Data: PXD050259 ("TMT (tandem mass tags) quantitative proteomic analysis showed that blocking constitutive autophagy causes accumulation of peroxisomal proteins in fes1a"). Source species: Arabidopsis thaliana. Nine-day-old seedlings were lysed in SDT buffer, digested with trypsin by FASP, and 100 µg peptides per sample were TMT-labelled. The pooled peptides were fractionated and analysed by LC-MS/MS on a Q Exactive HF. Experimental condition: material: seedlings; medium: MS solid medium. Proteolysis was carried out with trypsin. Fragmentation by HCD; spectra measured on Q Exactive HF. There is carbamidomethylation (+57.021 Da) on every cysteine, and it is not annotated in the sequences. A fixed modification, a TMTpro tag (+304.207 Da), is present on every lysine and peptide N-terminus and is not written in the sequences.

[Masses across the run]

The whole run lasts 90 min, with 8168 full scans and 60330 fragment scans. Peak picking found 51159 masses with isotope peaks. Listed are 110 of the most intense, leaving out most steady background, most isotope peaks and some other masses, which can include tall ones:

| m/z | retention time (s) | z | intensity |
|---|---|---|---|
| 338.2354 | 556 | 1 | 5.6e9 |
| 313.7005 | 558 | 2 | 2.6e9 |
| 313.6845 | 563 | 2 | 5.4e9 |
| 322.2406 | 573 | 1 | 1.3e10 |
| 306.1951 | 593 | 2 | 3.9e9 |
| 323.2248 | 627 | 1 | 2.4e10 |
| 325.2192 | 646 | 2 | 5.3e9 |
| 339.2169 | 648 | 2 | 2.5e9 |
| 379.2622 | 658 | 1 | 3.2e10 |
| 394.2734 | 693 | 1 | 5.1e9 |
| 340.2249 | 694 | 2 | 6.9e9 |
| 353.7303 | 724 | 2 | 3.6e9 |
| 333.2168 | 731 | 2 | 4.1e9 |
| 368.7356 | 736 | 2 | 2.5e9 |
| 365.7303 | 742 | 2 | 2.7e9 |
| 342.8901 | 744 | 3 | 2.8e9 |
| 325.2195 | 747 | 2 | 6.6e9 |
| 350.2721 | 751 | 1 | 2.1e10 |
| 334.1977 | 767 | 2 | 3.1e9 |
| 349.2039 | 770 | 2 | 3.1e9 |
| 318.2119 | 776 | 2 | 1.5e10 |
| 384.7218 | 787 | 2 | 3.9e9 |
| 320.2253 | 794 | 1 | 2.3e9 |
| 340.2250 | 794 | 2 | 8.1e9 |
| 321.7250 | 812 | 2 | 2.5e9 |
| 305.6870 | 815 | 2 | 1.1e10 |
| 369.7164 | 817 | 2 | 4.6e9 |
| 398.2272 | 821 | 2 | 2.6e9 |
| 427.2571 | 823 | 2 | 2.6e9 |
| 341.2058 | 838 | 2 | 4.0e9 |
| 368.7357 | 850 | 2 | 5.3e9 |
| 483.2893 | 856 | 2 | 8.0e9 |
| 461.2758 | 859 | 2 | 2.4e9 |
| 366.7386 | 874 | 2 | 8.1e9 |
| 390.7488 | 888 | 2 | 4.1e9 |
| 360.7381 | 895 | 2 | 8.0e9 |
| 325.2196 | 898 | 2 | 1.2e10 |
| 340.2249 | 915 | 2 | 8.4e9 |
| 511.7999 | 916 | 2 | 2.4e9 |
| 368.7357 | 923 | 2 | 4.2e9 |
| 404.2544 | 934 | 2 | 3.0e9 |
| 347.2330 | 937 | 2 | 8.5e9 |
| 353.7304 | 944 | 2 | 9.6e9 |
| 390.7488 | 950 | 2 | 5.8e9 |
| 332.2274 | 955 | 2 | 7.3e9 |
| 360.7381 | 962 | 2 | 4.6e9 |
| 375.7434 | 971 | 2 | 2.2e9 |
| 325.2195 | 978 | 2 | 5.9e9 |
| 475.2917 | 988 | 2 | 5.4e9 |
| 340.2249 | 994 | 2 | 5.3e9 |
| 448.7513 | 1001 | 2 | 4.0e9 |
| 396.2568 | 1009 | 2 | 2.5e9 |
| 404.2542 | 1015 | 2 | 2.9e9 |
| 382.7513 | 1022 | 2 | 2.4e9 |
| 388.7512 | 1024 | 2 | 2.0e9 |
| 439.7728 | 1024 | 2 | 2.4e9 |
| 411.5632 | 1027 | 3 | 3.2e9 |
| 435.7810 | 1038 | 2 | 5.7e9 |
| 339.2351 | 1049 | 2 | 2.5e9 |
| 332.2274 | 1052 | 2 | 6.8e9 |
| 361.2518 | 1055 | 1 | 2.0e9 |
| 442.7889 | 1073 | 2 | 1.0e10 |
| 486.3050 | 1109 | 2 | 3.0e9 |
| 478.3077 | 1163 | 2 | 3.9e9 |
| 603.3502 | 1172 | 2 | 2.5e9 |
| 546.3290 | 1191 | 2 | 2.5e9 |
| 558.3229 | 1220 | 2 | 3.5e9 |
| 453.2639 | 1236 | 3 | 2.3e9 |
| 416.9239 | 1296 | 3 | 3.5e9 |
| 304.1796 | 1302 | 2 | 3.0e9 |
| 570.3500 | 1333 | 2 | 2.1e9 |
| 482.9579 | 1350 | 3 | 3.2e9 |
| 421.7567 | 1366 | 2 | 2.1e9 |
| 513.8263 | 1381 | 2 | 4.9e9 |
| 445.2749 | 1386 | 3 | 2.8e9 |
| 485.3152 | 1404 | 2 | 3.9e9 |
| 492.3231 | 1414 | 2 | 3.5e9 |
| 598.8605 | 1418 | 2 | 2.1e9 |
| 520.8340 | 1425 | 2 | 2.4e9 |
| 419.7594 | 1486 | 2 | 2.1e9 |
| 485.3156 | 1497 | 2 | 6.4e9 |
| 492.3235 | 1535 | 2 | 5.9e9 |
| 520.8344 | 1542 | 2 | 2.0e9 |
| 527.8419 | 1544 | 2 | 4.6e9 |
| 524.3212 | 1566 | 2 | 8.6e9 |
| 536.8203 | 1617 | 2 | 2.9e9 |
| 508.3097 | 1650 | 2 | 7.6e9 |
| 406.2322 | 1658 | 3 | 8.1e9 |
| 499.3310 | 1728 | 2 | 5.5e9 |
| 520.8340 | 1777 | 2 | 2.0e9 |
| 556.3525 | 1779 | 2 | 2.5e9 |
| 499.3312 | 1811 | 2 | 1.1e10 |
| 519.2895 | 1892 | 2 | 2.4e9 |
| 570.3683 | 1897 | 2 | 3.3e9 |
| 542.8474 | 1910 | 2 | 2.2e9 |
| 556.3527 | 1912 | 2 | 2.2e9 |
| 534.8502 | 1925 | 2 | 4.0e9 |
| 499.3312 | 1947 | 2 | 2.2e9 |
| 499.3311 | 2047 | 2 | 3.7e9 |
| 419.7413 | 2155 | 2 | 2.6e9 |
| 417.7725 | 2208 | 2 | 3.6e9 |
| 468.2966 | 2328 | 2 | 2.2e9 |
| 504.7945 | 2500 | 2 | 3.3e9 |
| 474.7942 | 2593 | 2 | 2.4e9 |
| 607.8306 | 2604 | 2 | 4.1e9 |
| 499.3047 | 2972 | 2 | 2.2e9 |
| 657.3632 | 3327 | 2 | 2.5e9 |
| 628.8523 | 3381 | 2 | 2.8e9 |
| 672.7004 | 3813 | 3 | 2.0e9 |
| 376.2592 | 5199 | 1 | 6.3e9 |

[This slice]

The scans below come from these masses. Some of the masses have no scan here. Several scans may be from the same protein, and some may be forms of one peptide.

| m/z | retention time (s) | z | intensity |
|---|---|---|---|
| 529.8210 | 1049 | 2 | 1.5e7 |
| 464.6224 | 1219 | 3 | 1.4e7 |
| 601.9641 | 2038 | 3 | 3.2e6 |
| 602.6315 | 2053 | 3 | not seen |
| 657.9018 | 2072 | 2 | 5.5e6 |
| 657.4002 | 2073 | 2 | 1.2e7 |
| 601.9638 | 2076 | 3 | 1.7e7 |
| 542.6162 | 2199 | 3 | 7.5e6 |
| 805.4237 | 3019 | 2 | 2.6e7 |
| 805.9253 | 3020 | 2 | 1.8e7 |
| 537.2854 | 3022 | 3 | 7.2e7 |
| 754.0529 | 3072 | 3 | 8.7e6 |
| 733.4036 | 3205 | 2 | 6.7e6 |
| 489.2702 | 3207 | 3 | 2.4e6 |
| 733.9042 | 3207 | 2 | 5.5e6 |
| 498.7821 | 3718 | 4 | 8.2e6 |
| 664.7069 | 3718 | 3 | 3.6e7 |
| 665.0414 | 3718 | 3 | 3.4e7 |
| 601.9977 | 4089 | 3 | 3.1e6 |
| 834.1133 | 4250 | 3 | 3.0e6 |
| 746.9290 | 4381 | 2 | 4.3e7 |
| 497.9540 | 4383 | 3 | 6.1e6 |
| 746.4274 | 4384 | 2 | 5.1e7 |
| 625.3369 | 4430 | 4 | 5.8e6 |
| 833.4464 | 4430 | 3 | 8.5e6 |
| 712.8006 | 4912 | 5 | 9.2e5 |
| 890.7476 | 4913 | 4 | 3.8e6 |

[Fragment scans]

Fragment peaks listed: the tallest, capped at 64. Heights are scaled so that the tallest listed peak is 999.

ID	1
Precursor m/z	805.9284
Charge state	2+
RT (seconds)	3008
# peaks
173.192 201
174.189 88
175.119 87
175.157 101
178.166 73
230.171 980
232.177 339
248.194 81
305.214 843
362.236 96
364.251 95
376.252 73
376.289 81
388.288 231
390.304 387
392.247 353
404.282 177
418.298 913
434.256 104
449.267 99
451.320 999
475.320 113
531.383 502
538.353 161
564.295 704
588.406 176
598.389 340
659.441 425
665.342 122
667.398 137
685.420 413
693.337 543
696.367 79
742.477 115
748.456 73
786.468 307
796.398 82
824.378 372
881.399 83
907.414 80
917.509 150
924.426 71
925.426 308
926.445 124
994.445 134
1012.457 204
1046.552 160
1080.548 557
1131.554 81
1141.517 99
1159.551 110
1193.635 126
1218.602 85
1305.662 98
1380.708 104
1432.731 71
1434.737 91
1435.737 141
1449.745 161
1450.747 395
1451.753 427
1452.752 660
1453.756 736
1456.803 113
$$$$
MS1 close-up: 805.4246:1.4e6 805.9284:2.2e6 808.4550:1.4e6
Annotation: 451.320 is y1 +K | 598.389 is y2 +F | 685.420 is y3 +S | 786.468 is y4 +T | 917.509 is y5 +M | 1046.552 is y6 +E | 1218.602 is y8 +GD | 392.247 is b1 +S | 449.267 is b2 +G | 564.295 is b3 +D | 693.337 is b4 +E | 824.378 is b5 +M | 925.426 is b6 +T | 1012.457 is b7 +S | 907.414 is b6-H2O | 994.445 is b7-H2O | 1141.517 is b8-H2O | 364.251 is a1 | 665.342 is a4 | 305.214 is tag ion
Candidates, best first:
- SGDEMTSFK isolated at M+1 | high

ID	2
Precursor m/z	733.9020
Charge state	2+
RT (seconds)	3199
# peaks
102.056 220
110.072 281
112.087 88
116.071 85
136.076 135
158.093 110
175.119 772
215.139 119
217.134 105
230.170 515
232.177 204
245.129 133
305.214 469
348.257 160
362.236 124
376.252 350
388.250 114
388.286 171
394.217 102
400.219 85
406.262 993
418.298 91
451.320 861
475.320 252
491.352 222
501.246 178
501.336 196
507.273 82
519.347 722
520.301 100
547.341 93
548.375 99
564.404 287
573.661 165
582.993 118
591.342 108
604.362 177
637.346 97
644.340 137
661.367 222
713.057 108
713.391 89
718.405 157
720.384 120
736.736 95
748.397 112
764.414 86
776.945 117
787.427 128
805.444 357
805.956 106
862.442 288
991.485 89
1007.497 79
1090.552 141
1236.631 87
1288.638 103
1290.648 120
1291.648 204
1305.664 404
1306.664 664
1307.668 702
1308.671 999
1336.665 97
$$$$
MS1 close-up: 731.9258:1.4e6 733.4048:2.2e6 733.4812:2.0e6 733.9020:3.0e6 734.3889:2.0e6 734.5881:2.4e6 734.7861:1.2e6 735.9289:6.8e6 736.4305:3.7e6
Annotation: 175.119 is y1 +R | 661.367 is y5 | 748.397 is y6 +S | 862.442 is y7 +N | 991.485 is y8 +E | 1090.552 is y9 +V | 376.252 is b1 +A | 475.320 is b2 +V | 604.362 is b3 +E | 718.405 is b4 +N | 805.444 is b5 +S | 158.093 is y1-NH3 | 400.219 is y3-NH3 | 644.340 is y5-NH3 | 787.427 is b5-H2O | 348.257 is a1 | 102.056 is E immonium | 112.087 is R-NH3 immonium | 305.214 is tag ion
Candidates, best first:
- AVENSPFLER isolated at M+1 | high

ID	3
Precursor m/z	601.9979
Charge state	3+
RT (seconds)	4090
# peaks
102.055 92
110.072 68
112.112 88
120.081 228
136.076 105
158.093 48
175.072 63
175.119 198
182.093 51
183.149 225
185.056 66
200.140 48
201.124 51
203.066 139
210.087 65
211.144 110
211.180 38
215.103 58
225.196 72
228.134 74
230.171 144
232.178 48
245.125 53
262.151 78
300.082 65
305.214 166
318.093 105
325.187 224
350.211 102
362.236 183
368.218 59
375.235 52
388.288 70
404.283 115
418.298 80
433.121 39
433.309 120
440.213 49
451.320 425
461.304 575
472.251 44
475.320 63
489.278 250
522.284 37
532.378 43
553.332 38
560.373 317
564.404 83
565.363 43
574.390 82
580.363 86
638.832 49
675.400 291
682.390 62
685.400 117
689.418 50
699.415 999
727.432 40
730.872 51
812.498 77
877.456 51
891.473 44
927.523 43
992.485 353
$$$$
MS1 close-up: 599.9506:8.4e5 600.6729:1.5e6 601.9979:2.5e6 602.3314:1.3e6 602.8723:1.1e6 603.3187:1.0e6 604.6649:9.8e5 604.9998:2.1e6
Annotation: 175.119 is y1 +R | 262.151 is y2 +S | 375.235 is y3 +I | 489.278 is y4 +N | 699.415 is y6 +PL | 350.211 is y6^2+ | 812.498 is y7 +L | 927.523 is y8 +D | 362.236 is b1 +G | 461.304 is b2 +V | 560.373 is b3 +V | 675.400 is b4 +D | 877.456 is b6 +SD | 992.485 is b7 +D | 158.093 is y1-NH3 | 245.125 is y2-NH3 | 472.251 is y4-NH3 | 682.390 is y6-NH3 | 433.309 is a2 | 532.378 is a3 | 175.072 is int. DS-CO | 183.149 is int. LP-CO | 185.056 is int. DS-H2O | 200.140 is int. LN-CO | 201.124 is int. IS | 203.066 is int. DS | 211.144 is int. LP | 215.103 is int. VD | 228.134 is int. LN | 300.082 is int. DSD-H2O | 318.093 is int. DSD | 325.187 is int. PLN | 433.121 is int. DSDD | 305.214 is tag ion
Candidates, best first:
- GVVDSDDLPLNISR | high

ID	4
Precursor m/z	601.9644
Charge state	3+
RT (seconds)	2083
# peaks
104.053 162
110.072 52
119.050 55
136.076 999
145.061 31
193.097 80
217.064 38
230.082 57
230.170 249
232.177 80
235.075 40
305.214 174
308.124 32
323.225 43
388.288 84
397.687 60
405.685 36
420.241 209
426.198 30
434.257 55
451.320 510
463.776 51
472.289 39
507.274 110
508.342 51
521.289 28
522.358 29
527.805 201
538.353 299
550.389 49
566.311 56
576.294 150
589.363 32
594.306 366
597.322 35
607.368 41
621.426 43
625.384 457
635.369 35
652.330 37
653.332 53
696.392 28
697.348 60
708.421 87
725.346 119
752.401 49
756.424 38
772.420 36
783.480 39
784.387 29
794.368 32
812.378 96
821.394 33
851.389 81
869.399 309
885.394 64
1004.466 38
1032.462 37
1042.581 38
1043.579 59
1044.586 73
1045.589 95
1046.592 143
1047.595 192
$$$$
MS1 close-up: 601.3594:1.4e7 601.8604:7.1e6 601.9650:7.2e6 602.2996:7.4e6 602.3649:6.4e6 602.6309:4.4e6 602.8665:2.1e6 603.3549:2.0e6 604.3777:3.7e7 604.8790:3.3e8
Annotation: 451.320 is y1 +K | 538.353 is y2 +S | 625.384 is y3 +S | 772.420 is y4 +M(ox) | 420.241 is b1 +D | 507.274 is b2 +S | 594.306 is b3 +S | 725.346 is b4 +M | 812.378 is b5 +S | 869.399 is b6 +G | 1032.462 is b7 +Y | 607.368 is y3-H2O | 708.421 is y4-CH4SO | 576.294 is b3-H2O | 794.368 is b5-H2O | 851.389 is b6-H2O | 566.311 is a3 | 697.348 is a4 | 784.387 is a5 | 1004.466 is a7 | 145.061 is int. SG | 217.064 is int. M(ox)S-H2O | 235.075 is int. M(ox)S | 308.124 is int. SGY | 104.053 is M immonium | 136.076 is Y immonium | 305.214 is tag ion
Candidates, best first:
- DSSMSGYM(ox)SSK | high

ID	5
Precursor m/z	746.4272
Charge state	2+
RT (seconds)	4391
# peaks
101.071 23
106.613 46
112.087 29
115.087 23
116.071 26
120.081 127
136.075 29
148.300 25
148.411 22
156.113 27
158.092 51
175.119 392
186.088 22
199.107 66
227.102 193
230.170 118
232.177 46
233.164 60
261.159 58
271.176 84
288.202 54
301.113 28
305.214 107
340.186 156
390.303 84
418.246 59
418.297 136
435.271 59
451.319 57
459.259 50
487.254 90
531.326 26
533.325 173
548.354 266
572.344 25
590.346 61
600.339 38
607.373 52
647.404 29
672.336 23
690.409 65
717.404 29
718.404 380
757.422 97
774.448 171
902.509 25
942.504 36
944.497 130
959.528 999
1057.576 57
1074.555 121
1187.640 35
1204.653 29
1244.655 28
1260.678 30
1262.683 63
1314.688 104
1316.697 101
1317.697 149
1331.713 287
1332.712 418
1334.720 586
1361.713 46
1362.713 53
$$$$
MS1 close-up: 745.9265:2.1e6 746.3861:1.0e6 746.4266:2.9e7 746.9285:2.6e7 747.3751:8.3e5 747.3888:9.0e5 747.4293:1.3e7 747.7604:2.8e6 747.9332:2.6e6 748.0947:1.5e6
Annotation: 175.119 is y1 +R | 288.202 is y2 +I | 435.271 is y3 +F | 548.354 is y4 +L | 774.448 is y6 +PE | 902.509 is y7 +Q | 959.528 is y8 +G | 1074.555 is y9 +D | 418.297 is b1 +L | 533.325 is b2 +D | 590.346 is b3 +G | 718.404 is b4 +Q | 944.497 is b6 +PE | 1057.576 is b7 +L | 1204.653 is b8 +F | 158.092 is y1-NH3 | 271.176 is y2-NH3 | 418.246 is y3-NH3 | 531.326 is y4-NH3 | 757.422 is y6-NH3 | 942.504 is y8-NH3 | 390.303 is a1 | 690.409 is a4 | 186.088 is int. GQ | 199.107 is int. PE-CO | 227.102 is int. PE | 233.164 is int. LF-CO | 261.159 is int. LF | 301.113 is int. DGQ | 340.186 is int. PEL | 487.254 is int. PELF | 600.339 is int. PELFI | 101.071 is Q immonium | 112.087 is R-NH3 immonium | 120.081 is F immonium | 305.214 is tag ion
Candidates, best first:
- LDGQPELFIR | high

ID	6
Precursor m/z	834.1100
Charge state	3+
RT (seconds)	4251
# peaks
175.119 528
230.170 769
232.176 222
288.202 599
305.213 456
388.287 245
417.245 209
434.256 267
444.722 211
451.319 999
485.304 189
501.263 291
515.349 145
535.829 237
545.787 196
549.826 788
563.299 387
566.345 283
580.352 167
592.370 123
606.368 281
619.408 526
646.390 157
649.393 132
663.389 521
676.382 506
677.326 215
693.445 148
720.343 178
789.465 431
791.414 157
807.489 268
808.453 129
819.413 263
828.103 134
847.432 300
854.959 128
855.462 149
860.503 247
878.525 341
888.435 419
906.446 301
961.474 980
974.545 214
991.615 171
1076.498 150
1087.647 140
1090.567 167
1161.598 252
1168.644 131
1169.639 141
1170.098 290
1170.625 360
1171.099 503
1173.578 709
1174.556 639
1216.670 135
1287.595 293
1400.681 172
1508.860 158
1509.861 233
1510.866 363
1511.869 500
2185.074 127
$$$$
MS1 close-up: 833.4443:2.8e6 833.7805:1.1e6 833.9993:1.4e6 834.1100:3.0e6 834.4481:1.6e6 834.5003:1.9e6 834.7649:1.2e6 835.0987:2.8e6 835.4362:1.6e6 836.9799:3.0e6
Annotation: 175.119 is y1 +R | 288.202 is y2 +L | 417.245 is y3 +E | 677.326 is y5 +ME | 847.432 is y7 +GI | 961.474 is y8 +N | 1076.498 is y9 +D | 1287.595 is y11 +NP | 1400.681 is y12 +I | 485.304 is b3^2+ +KTM | 549.826 is b4^2+ +E | 606.368 is b5^2+ +I | 663.389 is b6^2+ +N | 854.959 is b10^2+ | 305.213 is tag ion | 855.462 is b10^2+ 13C
Candidates, best first:
- KTMEINPDNGIMEELR isolated at M+2 | high

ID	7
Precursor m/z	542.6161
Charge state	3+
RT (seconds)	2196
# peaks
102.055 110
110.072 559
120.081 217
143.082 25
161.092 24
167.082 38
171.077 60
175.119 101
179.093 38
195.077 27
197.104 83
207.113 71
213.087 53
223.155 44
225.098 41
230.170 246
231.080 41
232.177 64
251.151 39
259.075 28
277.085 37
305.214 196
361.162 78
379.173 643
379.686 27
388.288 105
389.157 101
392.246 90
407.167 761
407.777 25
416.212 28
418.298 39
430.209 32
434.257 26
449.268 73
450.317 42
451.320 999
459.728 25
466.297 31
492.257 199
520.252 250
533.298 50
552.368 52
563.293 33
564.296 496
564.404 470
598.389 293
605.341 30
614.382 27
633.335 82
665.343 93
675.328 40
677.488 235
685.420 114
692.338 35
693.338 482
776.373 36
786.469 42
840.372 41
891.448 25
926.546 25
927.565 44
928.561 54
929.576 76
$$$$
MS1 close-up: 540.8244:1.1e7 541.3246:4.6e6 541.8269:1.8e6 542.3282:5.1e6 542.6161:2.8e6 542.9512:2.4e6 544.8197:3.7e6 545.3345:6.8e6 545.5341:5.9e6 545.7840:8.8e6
Annotation: 451.320 is y1 +K | 598.389 is y2 +F | 685.420 is y3 +S | 786.469 is y4 +T | 392.246 is b1 +S | 449.268 is b2 +G | 564.296 is b3 +D | 693.338 is b4 +E | 840.372 is b5 +M(ox) | 675.328 is b4-H2O | 776.373 is b5-CH4SO | 665.343 is a4 | 102.055 is E immonium | 120.081 is F immonium | 305.214 is tag ion
Candidates, best first:
- SGDEM(ox)TSFK | high

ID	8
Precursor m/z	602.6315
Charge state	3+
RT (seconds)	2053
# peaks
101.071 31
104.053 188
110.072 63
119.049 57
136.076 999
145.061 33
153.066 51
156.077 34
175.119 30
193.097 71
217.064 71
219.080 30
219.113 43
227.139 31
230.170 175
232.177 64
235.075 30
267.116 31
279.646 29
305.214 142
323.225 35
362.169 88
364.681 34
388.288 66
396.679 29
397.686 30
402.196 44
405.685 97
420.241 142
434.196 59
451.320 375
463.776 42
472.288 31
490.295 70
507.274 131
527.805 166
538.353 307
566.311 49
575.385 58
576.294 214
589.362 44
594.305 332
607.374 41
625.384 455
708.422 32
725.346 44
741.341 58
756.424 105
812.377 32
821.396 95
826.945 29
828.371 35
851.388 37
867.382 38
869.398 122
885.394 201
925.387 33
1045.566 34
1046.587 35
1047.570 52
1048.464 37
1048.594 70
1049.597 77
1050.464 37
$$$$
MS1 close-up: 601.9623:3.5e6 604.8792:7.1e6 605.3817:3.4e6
Annotation: 451.320 is y1 +K | 538.353 is y2 +S | 625.384 is y3 +S | 756.424 is y4 +M | 420.241 is b1 +D | 507.274 is b2 +S | 594.305 is b3 +S | 741.341 is b4 +M(ox) | 828.371 is b5 +S | 885.394 is b6 +G | 1048.464 is b7 +Y | 607.374 is y3-H2O | 576.294 is b3-H2O | 821.396 is b6-CH4SO | 867.382 is b6-H2O | 566.311 is a3 | 145.061 is int. SG | 217.064 is int. SM(ox)-H2O | 219.080 is int. MS | 235.075 is int. SM(ox) | 104.053 is M immonium | 136.076 is Y immonium | 305.214 is tag ion
Candidates, best first:
- DSSM(ox)SGYMSSK isolated at M+2 | high

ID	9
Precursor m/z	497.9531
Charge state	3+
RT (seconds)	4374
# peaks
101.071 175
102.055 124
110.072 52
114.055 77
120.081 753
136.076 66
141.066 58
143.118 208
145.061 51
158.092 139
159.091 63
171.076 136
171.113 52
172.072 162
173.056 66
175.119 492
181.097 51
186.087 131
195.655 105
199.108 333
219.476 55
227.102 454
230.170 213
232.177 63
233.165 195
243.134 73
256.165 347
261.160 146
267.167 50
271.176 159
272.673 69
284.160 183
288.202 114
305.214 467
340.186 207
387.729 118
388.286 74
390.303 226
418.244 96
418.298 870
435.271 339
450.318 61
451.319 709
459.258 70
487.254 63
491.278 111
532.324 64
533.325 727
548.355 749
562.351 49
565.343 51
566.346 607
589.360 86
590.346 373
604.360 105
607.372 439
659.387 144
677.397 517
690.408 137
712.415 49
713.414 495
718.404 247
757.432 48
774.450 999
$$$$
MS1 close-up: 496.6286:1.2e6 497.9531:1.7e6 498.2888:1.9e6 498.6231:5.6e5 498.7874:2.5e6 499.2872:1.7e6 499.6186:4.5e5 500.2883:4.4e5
The same neutral mass as scan 5, in a different charge state and at about the same time. Recurring here: scan 5's b2, b3, b4, y1, y2, y3, y4 and y6.
Annotation: 175.119 is y1 +R | 288.202 is y2 +I | 435.271 is y3 +F | 548.355 is y4 +L | 677.397 is y5 +E | 774.450 is y6 +P | 387.729 is y6^2+ | 418.298 is b1 +L | 533.325 is b2 +D | 590.346 is b3 +G | 718.404 is b4 +Q | 158.092 is y1-NH3 | 271.176 is y2-NH3 | 418.244 is y3-NH3 | 659.387 is y5-H2O | 390.303 is a1 | 562.351 is a3 | 690.408 is a4 | 145.061 is int. DG-CO | 173.056 is int. DG | 186.087 is int. GQ | 199.108 is int. PE-CO | 227.102 is int. PE | 233.165 is int. LF-CO | 243.134 is int. EL | 261.160 is int. LF | 340.186 is int. PEL | 487.254 is int. PELF | 101.071 is Q immonium | 102.055 is E immonium | 120.081 is F immonium | 305.214 is tag ion
Candidates, best first:
- LDGQPELFIR | high

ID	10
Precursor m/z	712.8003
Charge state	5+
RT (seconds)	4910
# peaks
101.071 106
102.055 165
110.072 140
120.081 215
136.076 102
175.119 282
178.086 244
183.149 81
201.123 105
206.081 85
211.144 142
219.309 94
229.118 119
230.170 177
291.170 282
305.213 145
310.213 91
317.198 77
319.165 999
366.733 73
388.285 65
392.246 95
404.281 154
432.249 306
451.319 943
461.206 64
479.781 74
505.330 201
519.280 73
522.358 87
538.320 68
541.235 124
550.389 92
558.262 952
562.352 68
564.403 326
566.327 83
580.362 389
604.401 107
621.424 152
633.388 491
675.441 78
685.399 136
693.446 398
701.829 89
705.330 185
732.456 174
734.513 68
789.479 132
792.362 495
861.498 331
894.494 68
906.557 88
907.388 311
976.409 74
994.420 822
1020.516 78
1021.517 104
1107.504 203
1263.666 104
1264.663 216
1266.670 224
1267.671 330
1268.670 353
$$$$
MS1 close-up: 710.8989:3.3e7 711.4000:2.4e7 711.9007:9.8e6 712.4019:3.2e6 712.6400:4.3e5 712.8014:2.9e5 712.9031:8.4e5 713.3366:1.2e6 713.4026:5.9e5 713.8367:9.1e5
Annotation: 451.319 is y1 +K | 580.362 is y2 +E | 693.446 is y3 +L | 906.557 is y5 +NV | 392.246 is b1 +S | 505.330 is b2 +L | 633.388 is b3 +Q | 732.456 is b4 +V | 861.498 is b5 +E | 562.352 is y2-H2O | 675.441 is y3-H2O | 894.494 is y14-H2O^2+ | 310.213 is int. PLV | 538.320 is int. PLVVE | 101.071 is Q immonium | 102.055 is E immonium | 305.213 is tag ion
Candidates, best first:
- SLQVEPLVVELDQLGSEGSQLQNVLEK | fairly high

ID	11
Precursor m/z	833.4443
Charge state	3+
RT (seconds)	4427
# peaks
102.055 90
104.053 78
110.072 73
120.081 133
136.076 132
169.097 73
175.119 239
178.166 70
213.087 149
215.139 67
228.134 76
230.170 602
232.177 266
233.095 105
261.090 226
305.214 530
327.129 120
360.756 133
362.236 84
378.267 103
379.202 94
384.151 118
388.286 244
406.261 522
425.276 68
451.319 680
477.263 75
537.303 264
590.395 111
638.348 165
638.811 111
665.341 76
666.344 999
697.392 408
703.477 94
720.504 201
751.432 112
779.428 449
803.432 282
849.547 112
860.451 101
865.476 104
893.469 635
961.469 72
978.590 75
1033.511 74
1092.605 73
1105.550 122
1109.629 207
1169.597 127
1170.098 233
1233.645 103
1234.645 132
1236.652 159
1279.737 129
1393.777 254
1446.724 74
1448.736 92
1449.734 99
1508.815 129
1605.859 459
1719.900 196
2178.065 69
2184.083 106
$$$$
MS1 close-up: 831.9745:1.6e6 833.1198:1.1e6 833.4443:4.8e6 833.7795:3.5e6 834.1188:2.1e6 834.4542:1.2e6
Annotation: 451.319 is y1 +K | 720.504 is y3 +LR | 360.756 is y3^2+ | 849.547 is y4 +E | 425.276 is y4^2+ | 978.590 is y5 +E | 1109.629 is y6 +M | 1279.737 is y8 +GI | 1393.777 is y9 +N | 697.392 is y9^2+ | 1508.815 is y10 +D | 1605.859 is y11 +P | 803.432 is y11^2+ | 1719.900 is y12 +N | 860.451 is y12^2+ | 406.261 is b1 +T | 537.303 is b2 +M | 666.344 is b3 +E | 779.428 is b4 +I | 893.469 is b5 +N | 1105.550 is b7 +PD | 590.395 is y2-NH3 | 703.477 is y3-NH3 | 1092.605 is y6-NH3 | 378.267 is a1 | 638.348 is a3 | 751.432 is a4 | 865.476 is a5 | 213.087 is int. PD | 228.134 is int. IN | 233.095 is int. ME-CO | 261.090 is int. ME | 327.129 is int. NPD | 384.151 is int. PDNG | 102.055 is E immonium | 104.053 is M immonium | 305.214 is tag ion
Candidates, best first:
- TMEINPDNGIMEELRK | high

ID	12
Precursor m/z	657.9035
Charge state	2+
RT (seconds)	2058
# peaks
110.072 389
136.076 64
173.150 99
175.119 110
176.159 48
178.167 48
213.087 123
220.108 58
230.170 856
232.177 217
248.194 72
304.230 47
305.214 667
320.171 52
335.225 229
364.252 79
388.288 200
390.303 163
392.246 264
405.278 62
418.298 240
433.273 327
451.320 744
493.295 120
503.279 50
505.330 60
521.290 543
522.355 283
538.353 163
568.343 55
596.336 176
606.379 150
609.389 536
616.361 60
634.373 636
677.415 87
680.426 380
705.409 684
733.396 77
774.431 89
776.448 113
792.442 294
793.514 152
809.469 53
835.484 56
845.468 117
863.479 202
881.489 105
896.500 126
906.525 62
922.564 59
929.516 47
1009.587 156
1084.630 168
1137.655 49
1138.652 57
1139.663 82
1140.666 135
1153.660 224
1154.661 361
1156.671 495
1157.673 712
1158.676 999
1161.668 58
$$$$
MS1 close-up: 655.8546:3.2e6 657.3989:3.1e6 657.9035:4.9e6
Annotation: 451.320 is y1 +K | 538.353 is y2 +S | 609.389 is y3 +A | 680.426 is y4 +A | 809.469 is y5 +E | 896.500 is y6 +S | 418.298 is b1 +I | 505.330 is b2 +S | 634.373 is b3 +E | 705.409 is b4 +A | 776.448 is b5 +A | 863.479 is b6 +S | 792.442 is y5-NH3 | 616.361 is b3-H2O | 845.468 is b6-H2O | 390.303 is a1 | 606.379 is a3 | 677.415 is a4 | 835.484 is a6 | 305.214 is tag ion
Candidates, best first:
- ISEAASK isolated at M+1 | high

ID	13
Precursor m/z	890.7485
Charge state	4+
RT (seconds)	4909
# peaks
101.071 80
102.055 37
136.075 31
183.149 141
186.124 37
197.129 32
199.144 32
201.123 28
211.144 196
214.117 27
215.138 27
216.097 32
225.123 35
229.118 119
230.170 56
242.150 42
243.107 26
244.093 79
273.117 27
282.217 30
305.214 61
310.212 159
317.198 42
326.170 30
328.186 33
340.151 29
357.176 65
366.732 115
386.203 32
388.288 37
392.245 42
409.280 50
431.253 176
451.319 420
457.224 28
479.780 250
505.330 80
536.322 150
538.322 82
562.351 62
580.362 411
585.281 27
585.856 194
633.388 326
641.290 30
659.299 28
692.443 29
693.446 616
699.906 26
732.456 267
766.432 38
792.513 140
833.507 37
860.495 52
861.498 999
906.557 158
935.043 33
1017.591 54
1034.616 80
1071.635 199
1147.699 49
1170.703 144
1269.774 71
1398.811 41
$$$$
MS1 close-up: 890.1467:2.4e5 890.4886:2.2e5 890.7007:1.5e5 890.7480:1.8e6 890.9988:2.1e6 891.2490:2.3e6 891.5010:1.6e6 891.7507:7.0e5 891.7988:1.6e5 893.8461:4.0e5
The same neutral mass as scan 10, at another charge and at about the same time. The peaks in common include that scan's b2, b3, b4, b5, y1, y2, y3 and y5.
Annotation: 451.319 is y1 +K | 580.362 is y2 +E | 693.446 is y3 +L | 792.513 is y4 +V | 906.557 is y5 +N | 1034.616 is y6 +Q | 1147.699 is y7 +L | 392.245 is b1 +S | 505.330 is b2 +L | 633.388 is b3 +Q | 732.456 is b4 +V | 861.498 is b5 +E | 1071.635 is b7 +PL | 1170.703 is b8 +V | 1269.774 is b9 +V | 1398.811 is b10 +E | 562.351 is y2-H2O | 1017.591 is y6-NH3 | 833.507 is a5 | 183.149 is int. PL-CO | 186.124 is int. NV-CO | 199.144 is int. VV | 201.123 is int. VE-CO | 211.144 is int. PL | 214.117 is int. NV | 216.097 is int. SQ | 229.118 is int. VE | 242.150 is int. LQ | 243.107 is int. QN | 244.093 is int. DQ | 273.117 is int. GSQ | 310.212 is int. PLV | 326.170 is int. VEP | 328.186 is int. VVE | 357.176 is int. QVE | 386.203 is int. QLGS | 409.280 is int. PLVV | 538.322 is int. PLVVE | 101.071 is Q immonium | 102.055 is E immonium | 305.214 is tag ion
Candidates, best first:
- SLQVEPLVVELDQLGSEGSQLQNVLEK | high

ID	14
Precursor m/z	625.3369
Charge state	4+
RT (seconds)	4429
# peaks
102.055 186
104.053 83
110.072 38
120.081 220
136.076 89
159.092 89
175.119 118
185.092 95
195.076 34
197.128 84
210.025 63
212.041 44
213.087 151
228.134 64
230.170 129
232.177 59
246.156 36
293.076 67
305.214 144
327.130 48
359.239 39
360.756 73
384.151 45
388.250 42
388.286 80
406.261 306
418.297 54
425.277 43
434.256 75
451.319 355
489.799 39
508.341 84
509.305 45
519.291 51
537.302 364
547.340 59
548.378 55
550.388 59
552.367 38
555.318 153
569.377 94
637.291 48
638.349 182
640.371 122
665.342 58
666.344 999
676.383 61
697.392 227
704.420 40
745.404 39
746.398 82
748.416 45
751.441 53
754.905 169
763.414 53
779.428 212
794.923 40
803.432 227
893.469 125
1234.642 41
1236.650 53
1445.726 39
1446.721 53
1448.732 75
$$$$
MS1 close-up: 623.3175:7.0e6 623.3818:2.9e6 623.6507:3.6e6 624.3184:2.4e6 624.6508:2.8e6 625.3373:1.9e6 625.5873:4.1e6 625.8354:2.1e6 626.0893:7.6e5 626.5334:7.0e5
Same neutral mass as scan 11, in a different charge state and at about the same time. Recurring here: that scan's b3, b4, b5, y1, y3^2+, y4^2+, y9^2+ and y11^2+.
Annotation: 451.319 is y1 +K | 360.756 is y3^2+ +LR | 425.277 is y4^2+ +E | 489.799 is y5^2+ +E | 555.318 is y6^2+ +M | 640.371 is y8^2+ +GI | 697.392 is y9^2+ +N | 754.905 is y10^2+ +D | 803.432 is y11^2+ +P | 406.261 is b1 +T | 537.302 is b2 +M | 666.344 is b3 +E | 779.428 is b4 +I | 893.469 is b5 +N | 746.398 is y10-NH3^2+ | 794.923 is y11-NH3^2+ | 519.291 is b2-H2O | 509.305 is a2 | 638.349 is a3 | 185.092 is int. PD-CO | 213.087 is int. PD | 228.134 is int. IN | 327.130 is int. NPD | 384.151 is int. PDNG | 102.055 is E immonium | 104.053 is M immonium | 305.214 is tag ion
Candidates, best first:
- TMEINPDNGIMEELRK | high

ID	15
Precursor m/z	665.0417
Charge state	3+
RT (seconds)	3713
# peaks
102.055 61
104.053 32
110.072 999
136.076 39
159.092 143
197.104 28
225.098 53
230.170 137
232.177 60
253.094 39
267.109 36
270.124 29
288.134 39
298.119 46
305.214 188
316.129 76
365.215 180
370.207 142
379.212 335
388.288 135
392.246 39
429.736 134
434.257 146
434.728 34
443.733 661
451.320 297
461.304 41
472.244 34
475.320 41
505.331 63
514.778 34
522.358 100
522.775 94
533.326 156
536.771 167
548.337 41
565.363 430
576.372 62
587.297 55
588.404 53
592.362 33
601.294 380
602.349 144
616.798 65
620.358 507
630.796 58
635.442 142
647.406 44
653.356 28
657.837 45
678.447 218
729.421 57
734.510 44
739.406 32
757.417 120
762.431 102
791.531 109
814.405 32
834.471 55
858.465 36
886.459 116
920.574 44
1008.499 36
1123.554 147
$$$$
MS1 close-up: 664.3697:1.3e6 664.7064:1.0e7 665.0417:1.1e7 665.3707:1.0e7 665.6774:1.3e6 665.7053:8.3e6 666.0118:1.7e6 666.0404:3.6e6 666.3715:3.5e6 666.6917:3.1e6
Annotation: 451.320 is y1 +K | 565.363 is y2 +N | 678.447 is y3 +I | 791.531 is y4 +L | 920.574 is y5 +E | 434.257 is b1 +E | 533.326 is b2 +V | 620.358 is b3 +S | 757.417 is b4 +H | 379.212 is b4^2+ | 886.459 is b5 +E | 443.733 is b5^2+ | 536.771 is b6^2+ +W | 601.294 is b7^2+ +E | 657.837 is b8^2+ +L | 548.337 is y2-NH3 | 602.349 is b3-H2O | 739.406 is b4-H2O | 370.207 is b4-H2O^2+ | 434.728 is b5-H2O^2+ | 505.331 is a2 | 592.362 is a3 | 729.421 is a4 | 858.465 is a5 | 197.104 is int. SH-CO | 225.098 is int. SH | 267.109 is int. HE | 288.134 is int. EW-CO | 298.119 is int. EW-H2O | 316.129 is int. EW | 102.055 is E immonium | 110.072 is H immonium | 159.092 is W immonium | 305.214 is tag ion
Candidates, best first:
- EVSHEWELINK isolated at M+1 | high

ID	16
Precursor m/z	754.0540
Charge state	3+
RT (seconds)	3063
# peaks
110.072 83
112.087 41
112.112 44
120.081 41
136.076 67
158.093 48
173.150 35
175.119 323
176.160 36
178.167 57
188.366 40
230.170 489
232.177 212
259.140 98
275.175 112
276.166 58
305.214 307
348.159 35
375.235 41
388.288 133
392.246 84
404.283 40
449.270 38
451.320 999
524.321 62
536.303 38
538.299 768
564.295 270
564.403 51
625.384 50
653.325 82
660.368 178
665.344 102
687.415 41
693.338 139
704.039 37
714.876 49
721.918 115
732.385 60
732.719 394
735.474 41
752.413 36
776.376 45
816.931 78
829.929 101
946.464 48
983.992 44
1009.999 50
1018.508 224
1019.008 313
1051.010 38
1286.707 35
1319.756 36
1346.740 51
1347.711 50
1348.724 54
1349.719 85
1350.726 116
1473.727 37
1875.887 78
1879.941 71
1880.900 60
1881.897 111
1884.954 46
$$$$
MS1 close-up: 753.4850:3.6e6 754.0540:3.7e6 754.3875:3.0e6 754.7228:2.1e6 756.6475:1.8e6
Against scan 7, this peptide measures about 634.31 Da heavier. The peaks in common include scan 7's b1, b2, b3 and b4.
Annotation: 175.119 is y1 +R | 276.166 is y2 +T | 375.235 is y3 +V | 538.299 is y4 +Y | 653.325 is y5 +D | 660.368 is y8^2+ +SFK | 392.246 is b1 +S | 449.270 is b2 +G | 564.295 is b3 +D | 693.338 is b4 +E | 158.093 is y1-NH3 | 259.140 is y2-NH3 | 776.376 is b5-CH4SO | 983.992 is b12-H2O^2+ | 536.303 is a3 | 665.344 is a4 | 732.719 is p-CH4SO^3+ | 112.087 is R-NH3 immonium | 120.081 is F immonium | 136.076 is Y immonium | 305.214 is tag ion
Candidates, best first:
- SGDEM(ox)TSFKDYVTR | high

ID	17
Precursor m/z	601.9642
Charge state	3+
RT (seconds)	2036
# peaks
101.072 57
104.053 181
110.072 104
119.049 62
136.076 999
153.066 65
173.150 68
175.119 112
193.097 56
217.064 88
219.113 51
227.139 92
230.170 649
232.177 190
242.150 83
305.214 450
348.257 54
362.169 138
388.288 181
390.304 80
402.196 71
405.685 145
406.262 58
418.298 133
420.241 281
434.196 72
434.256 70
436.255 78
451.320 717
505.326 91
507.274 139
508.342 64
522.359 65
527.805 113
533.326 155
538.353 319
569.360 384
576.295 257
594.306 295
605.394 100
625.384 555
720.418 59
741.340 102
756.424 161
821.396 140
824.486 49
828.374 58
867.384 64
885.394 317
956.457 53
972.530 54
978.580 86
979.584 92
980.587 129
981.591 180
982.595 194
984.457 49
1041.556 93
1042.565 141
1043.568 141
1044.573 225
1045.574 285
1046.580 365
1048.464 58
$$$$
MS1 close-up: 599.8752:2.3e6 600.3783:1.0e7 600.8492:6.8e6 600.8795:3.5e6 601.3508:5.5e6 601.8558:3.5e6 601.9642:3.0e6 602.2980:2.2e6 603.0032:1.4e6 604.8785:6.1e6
The same precursor as scan 4. A modification may sit on another residue here, which would move the fragments between the two sites. The peaks in common include scan 4's b1, b2, b3, y1, y2 and y3.
Annotation: 451.320 is y1 +K | 538.353 is y2 +S | 625.384 is y3 +S | 756.424 is y4 +M | 420.241 is b1 +D | 507.274 is b2 +S | 594.306 is b3 +S | 741.340 is b4 +M(ox) | 828.374 is b5 +S | 885.394 is b6 +G | 1048.464 is b7 +Y | 576.295 is b3-H2O | 821.396 is b6-CH4SO | 867.384 is b6-H2O | 984.457 is b7-CH4SO | 104.053 is M immonium | 136.076 is Y immonium | 305.214 is tag ion
Candidates, best first:
- DSSM(ox)SGYMSSK | high

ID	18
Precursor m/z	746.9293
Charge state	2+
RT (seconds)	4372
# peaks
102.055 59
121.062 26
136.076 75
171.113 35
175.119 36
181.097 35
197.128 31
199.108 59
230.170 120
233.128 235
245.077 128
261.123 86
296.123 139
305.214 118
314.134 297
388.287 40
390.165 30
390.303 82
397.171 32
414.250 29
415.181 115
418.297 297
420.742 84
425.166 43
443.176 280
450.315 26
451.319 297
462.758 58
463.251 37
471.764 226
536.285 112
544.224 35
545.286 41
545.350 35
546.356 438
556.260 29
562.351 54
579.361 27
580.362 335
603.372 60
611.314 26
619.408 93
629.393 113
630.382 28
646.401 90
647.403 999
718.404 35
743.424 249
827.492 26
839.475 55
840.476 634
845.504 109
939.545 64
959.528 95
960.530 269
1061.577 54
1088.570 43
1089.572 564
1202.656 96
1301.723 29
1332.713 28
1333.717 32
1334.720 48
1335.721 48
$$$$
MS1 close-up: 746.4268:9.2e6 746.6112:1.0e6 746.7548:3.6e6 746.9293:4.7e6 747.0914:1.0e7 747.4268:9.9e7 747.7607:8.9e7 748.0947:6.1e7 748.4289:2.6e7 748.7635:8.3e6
Annotation: 175.119 is y1 +R | 959.528 is y8 | 418.297 is b1 +L | 718.404 is b4 +DGQ | 471.764 is y8-NH3^2+ | 390.303 is a1 | 562.351 is a3 | 102.055 is E immonium | 305.214 is tag ion | 960.530 is y8 13C
Candidates, best first:
- LDGQPELFIR isolated at M+1 | very low

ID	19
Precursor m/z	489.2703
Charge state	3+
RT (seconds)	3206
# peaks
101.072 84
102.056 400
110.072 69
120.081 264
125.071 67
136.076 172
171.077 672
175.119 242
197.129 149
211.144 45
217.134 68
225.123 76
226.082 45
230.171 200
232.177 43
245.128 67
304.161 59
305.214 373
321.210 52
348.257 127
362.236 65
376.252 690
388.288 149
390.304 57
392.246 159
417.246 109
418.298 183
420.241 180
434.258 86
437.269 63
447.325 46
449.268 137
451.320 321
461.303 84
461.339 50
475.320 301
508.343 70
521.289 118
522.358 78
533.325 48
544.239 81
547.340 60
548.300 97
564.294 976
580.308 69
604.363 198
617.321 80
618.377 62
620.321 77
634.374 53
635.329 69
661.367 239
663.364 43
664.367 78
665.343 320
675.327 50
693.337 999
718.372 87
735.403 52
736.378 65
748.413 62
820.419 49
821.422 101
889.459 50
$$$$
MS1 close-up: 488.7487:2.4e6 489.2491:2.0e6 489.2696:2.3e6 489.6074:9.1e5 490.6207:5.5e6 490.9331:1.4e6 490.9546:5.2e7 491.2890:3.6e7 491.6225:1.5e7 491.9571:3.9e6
Annotation: 175.119 is y1 +R | 304.161 is y2 +E | 417.246 is y3 +L | 661.367 is y5 +PF | 376.252 is b1 +A | 475.320 is b2 +V | 604.363 is b3 +E | 348.257 is a1 | 447.325 is a2 | 102.056 is E immonium | 120.081 is F immonium | 305.214 is tag ion
Candidates, best first:
- AVENSPFLER | high

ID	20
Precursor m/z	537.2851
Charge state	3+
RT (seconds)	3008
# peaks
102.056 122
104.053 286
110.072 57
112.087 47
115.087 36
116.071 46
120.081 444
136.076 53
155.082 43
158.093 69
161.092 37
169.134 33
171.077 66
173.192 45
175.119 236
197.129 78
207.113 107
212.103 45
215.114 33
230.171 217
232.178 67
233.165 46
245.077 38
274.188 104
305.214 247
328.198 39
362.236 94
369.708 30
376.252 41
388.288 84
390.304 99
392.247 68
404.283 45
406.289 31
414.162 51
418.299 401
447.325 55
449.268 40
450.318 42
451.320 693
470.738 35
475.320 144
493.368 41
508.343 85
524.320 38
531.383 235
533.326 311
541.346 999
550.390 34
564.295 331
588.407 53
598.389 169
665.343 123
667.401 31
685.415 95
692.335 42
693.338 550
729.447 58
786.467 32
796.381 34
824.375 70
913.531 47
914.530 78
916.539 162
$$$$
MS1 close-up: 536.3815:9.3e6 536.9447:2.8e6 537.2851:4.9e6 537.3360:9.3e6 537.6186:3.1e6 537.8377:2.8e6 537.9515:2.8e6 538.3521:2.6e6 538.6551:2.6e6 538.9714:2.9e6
Compared with scan 7, this peptide measures about 15.99 Da lighter. Shared peaks include that scan's b1, b2, b3, b4, y1, y2, y3 and y4. Shifted by that mass: that scan's b5 to 824.375.
Annotation: 451.320 is y1 +K | 598.389 is y2 +F | 685.415 is y3 +S | 786.467 is y4 +T | 392.247 is b1 +S | 449.268 is b2 +G | 564.295 is b3 +D | 693.338 is b4 +E | 824.375 is b5 +M | 665.343 is a4 | 796.381 is a5 | 102.056 is E immonium | 104.053 is M immonium | 120.081 is F immonium | 305.214 is tag ion
Candidates, best first:
- SGDEMTSFK | high

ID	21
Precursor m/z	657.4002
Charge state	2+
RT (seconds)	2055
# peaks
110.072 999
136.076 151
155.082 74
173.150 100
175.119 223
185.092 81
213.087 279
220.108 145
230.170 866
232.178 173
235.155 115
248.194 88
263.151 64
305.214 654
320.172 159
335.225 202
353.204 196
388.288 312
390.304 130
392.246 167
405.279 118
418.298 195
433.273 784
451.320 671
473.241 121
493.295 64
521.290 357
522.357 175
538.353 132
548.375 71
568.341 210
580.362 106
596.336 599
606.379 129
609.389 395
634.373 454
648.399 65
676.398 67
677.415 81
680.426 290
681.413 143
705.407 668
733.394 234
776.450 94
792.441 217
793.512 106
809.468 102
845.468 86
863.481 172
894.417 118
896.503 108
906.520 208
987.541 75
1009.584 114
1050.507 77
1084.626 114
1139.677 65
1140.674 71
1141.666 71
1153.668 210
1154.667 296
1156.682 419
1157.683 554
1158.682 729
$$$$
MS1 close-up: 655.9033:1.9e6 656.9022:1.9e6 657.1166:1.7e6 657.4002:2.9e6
Annotation: 451.320 is y1 +K | 538.353 is y2 +S | 609.389 is y3 +A | 680.426 is y4 +A | 809.468 is y5 +E | 896.503 is y6 +S | 418.298 is b1 +I | 634.373 is b3 +SE | 705.407 is b4 +A | 776.450 is b5 +A | 863.481 is b6 +S | 792.441 is y5-NH3 | 845.468 is b6-H2O | 390.304 is a1 | 606.379 is a3 | 677.415 is a4 | 648.399 is p-H2O^2+ | 305.214 is tag ion
Candidates, best first:
- ISEAASK | fairly high

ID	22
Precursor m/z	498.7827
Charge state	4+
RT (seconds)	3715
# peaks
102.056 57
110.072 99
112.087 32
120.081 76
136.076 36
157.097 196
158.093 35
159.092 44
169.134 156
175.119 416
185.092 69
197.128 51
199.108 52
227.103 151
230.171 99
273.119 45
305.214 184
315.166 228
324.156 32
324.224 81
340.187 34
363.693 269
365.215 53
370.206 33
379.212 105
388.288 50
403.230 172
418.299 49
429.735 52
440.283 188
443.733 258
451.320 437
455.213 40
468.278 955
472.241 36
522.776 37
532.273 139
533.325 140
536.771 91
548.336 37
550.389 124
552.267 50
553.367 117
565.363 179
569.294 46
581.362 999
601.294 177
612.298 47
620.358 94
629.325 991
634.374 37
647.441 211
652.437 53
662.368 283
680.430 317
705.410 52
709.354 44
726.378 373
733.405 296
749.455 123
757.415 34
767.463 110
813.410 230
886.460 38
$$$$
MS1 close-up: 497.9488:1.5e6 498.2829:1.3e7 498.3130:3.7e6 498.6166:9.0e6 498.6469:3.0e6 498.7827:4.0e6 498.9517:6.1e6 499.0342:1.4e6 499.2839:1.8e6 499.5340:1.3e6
Annotation: 451.320 is y1 +K | 565.363 is y2 +N | 533.325 is b2 +EV | 620.358 is b3 +S | 757.415 is b4 +H | 379.212 is b4^2+ | 886.460 is b5 +E | 443.733 is b5^2+ | 536.771 is b6^2+ +W | 601.294 is b7^2+ +E | 548.336 is y2-NH3 | 370.206 is b4-H2O^2+ | 102.056 is E immonium | 110.072 is H immonium | 159.092 is W immonium | 305.214 is tag ion
Candidates, best first:
- EVSHEWELINK | high
Another precursor seems to contribute: YLVSPPEIDR (3+, m/z 498.28): 175.119 is y1 | 403.230 is y3 | 532.273 is y4 | 581.362 is b2 | 629.325 is y5 | 680.430 is b3 | 726.378 is y6 | 767.463 is b4 | 813.410 is y7

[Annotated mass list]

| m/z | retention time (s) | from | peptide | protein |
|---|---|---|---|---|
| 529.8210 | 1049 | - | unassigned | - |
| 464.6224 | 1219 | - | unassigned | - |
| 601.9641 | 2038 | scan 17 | DSSM(ox)SGYMSSK | HSP90-1 |
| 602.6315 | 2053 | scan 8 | DSSM(ox)SGYMSSK isolated at M+2 | HSP90-1 |
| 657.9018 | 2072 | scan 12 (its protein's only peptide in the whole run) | ISEAASK isolated at M+1 | BRIZ2 (rests on one peptide) |
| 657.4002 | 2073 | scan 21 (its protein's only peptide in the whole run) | ISEAASK | BRIZ2 (rests on one peptide) |
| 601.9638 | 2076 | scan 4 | DSSMSGYM(ox)SSK | HSP90-1 |
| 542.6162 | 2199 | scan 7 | SGDEM(ox)TSFK | HSP90-1 |
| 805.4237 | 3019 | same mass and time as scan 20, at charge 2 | SGDEMTSFK | HSP90-1 |
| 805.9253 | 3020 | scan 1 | SGDEMTSFK isolated at M+1 | HSP90-1 |
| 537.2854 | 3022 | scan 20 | SGDEMTSFK | HSP90-1 |
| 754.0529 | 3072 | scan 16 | SGDEM(ox)TSFKDYVTR | HSP90-1 |
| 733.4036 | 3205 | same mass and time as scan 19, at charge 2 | AVENSPFLER | HSP90-1 |
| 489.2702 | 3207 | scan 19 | AVENSPFLER | HSP90-1 |
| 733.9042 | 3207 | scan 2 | AVENSPFLER isolated at M+1 | HSP90-1 |
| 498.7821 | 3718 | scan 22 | EVSHEWELINK | HSP90-1 |
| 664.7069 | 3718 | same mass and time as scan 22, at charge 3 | EVSHEWELINK | HSP90-1 |
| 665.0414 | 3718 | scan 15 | EVSHEWELINK isolated at M+1 | HSP90-1 |
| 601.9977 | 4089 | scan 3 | GVVDSDDLPLNISR | HSP90-1 |
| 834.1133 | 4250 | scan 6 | KTMEINPDNGIMEELR isolated at M+2 | HSP90-1 |
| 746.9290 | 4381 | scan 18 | LDGQPELFIR isolated at M+1 (only a guess) | HSP90-1, if the peptide is right |
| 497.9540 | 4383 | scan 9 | LDGQPELFIR | HSP90-1 |
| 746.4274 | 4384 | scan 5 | LDGQPELFIR | HSP90-1 |
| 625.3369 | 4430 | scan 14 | TMEINPDNGIMEELRK | HSP90-1 |
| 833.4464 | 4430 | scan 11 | TMEINPDNGIMEELRK | HSP90-1 |
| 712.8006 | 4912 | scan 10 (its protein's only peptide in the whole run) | SLQVEPLVVELDQLGSEGSQLQNVLEK | GRXS12 (rests on one peptide) |
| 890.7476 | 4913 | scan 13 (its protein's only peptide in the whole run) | SLQVEPLVVELDQLGSEGSQLQNVLEK | GRXS12 (rests on one peptide) |

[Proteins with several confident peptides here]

- Scans 1, 2, 3, 4, 5, 6, 7, 8, 9, 11, 14, 15, 16, 17, 19, 20 and 22: 9 peptides of Heat shock protein 90-1 (HSP90-1, P27323). These scans cover residues 57-66, 254-264, 359-372, 442-455, 473-482 and 594-621 of its 700 residues. Scan 18 may belong here too.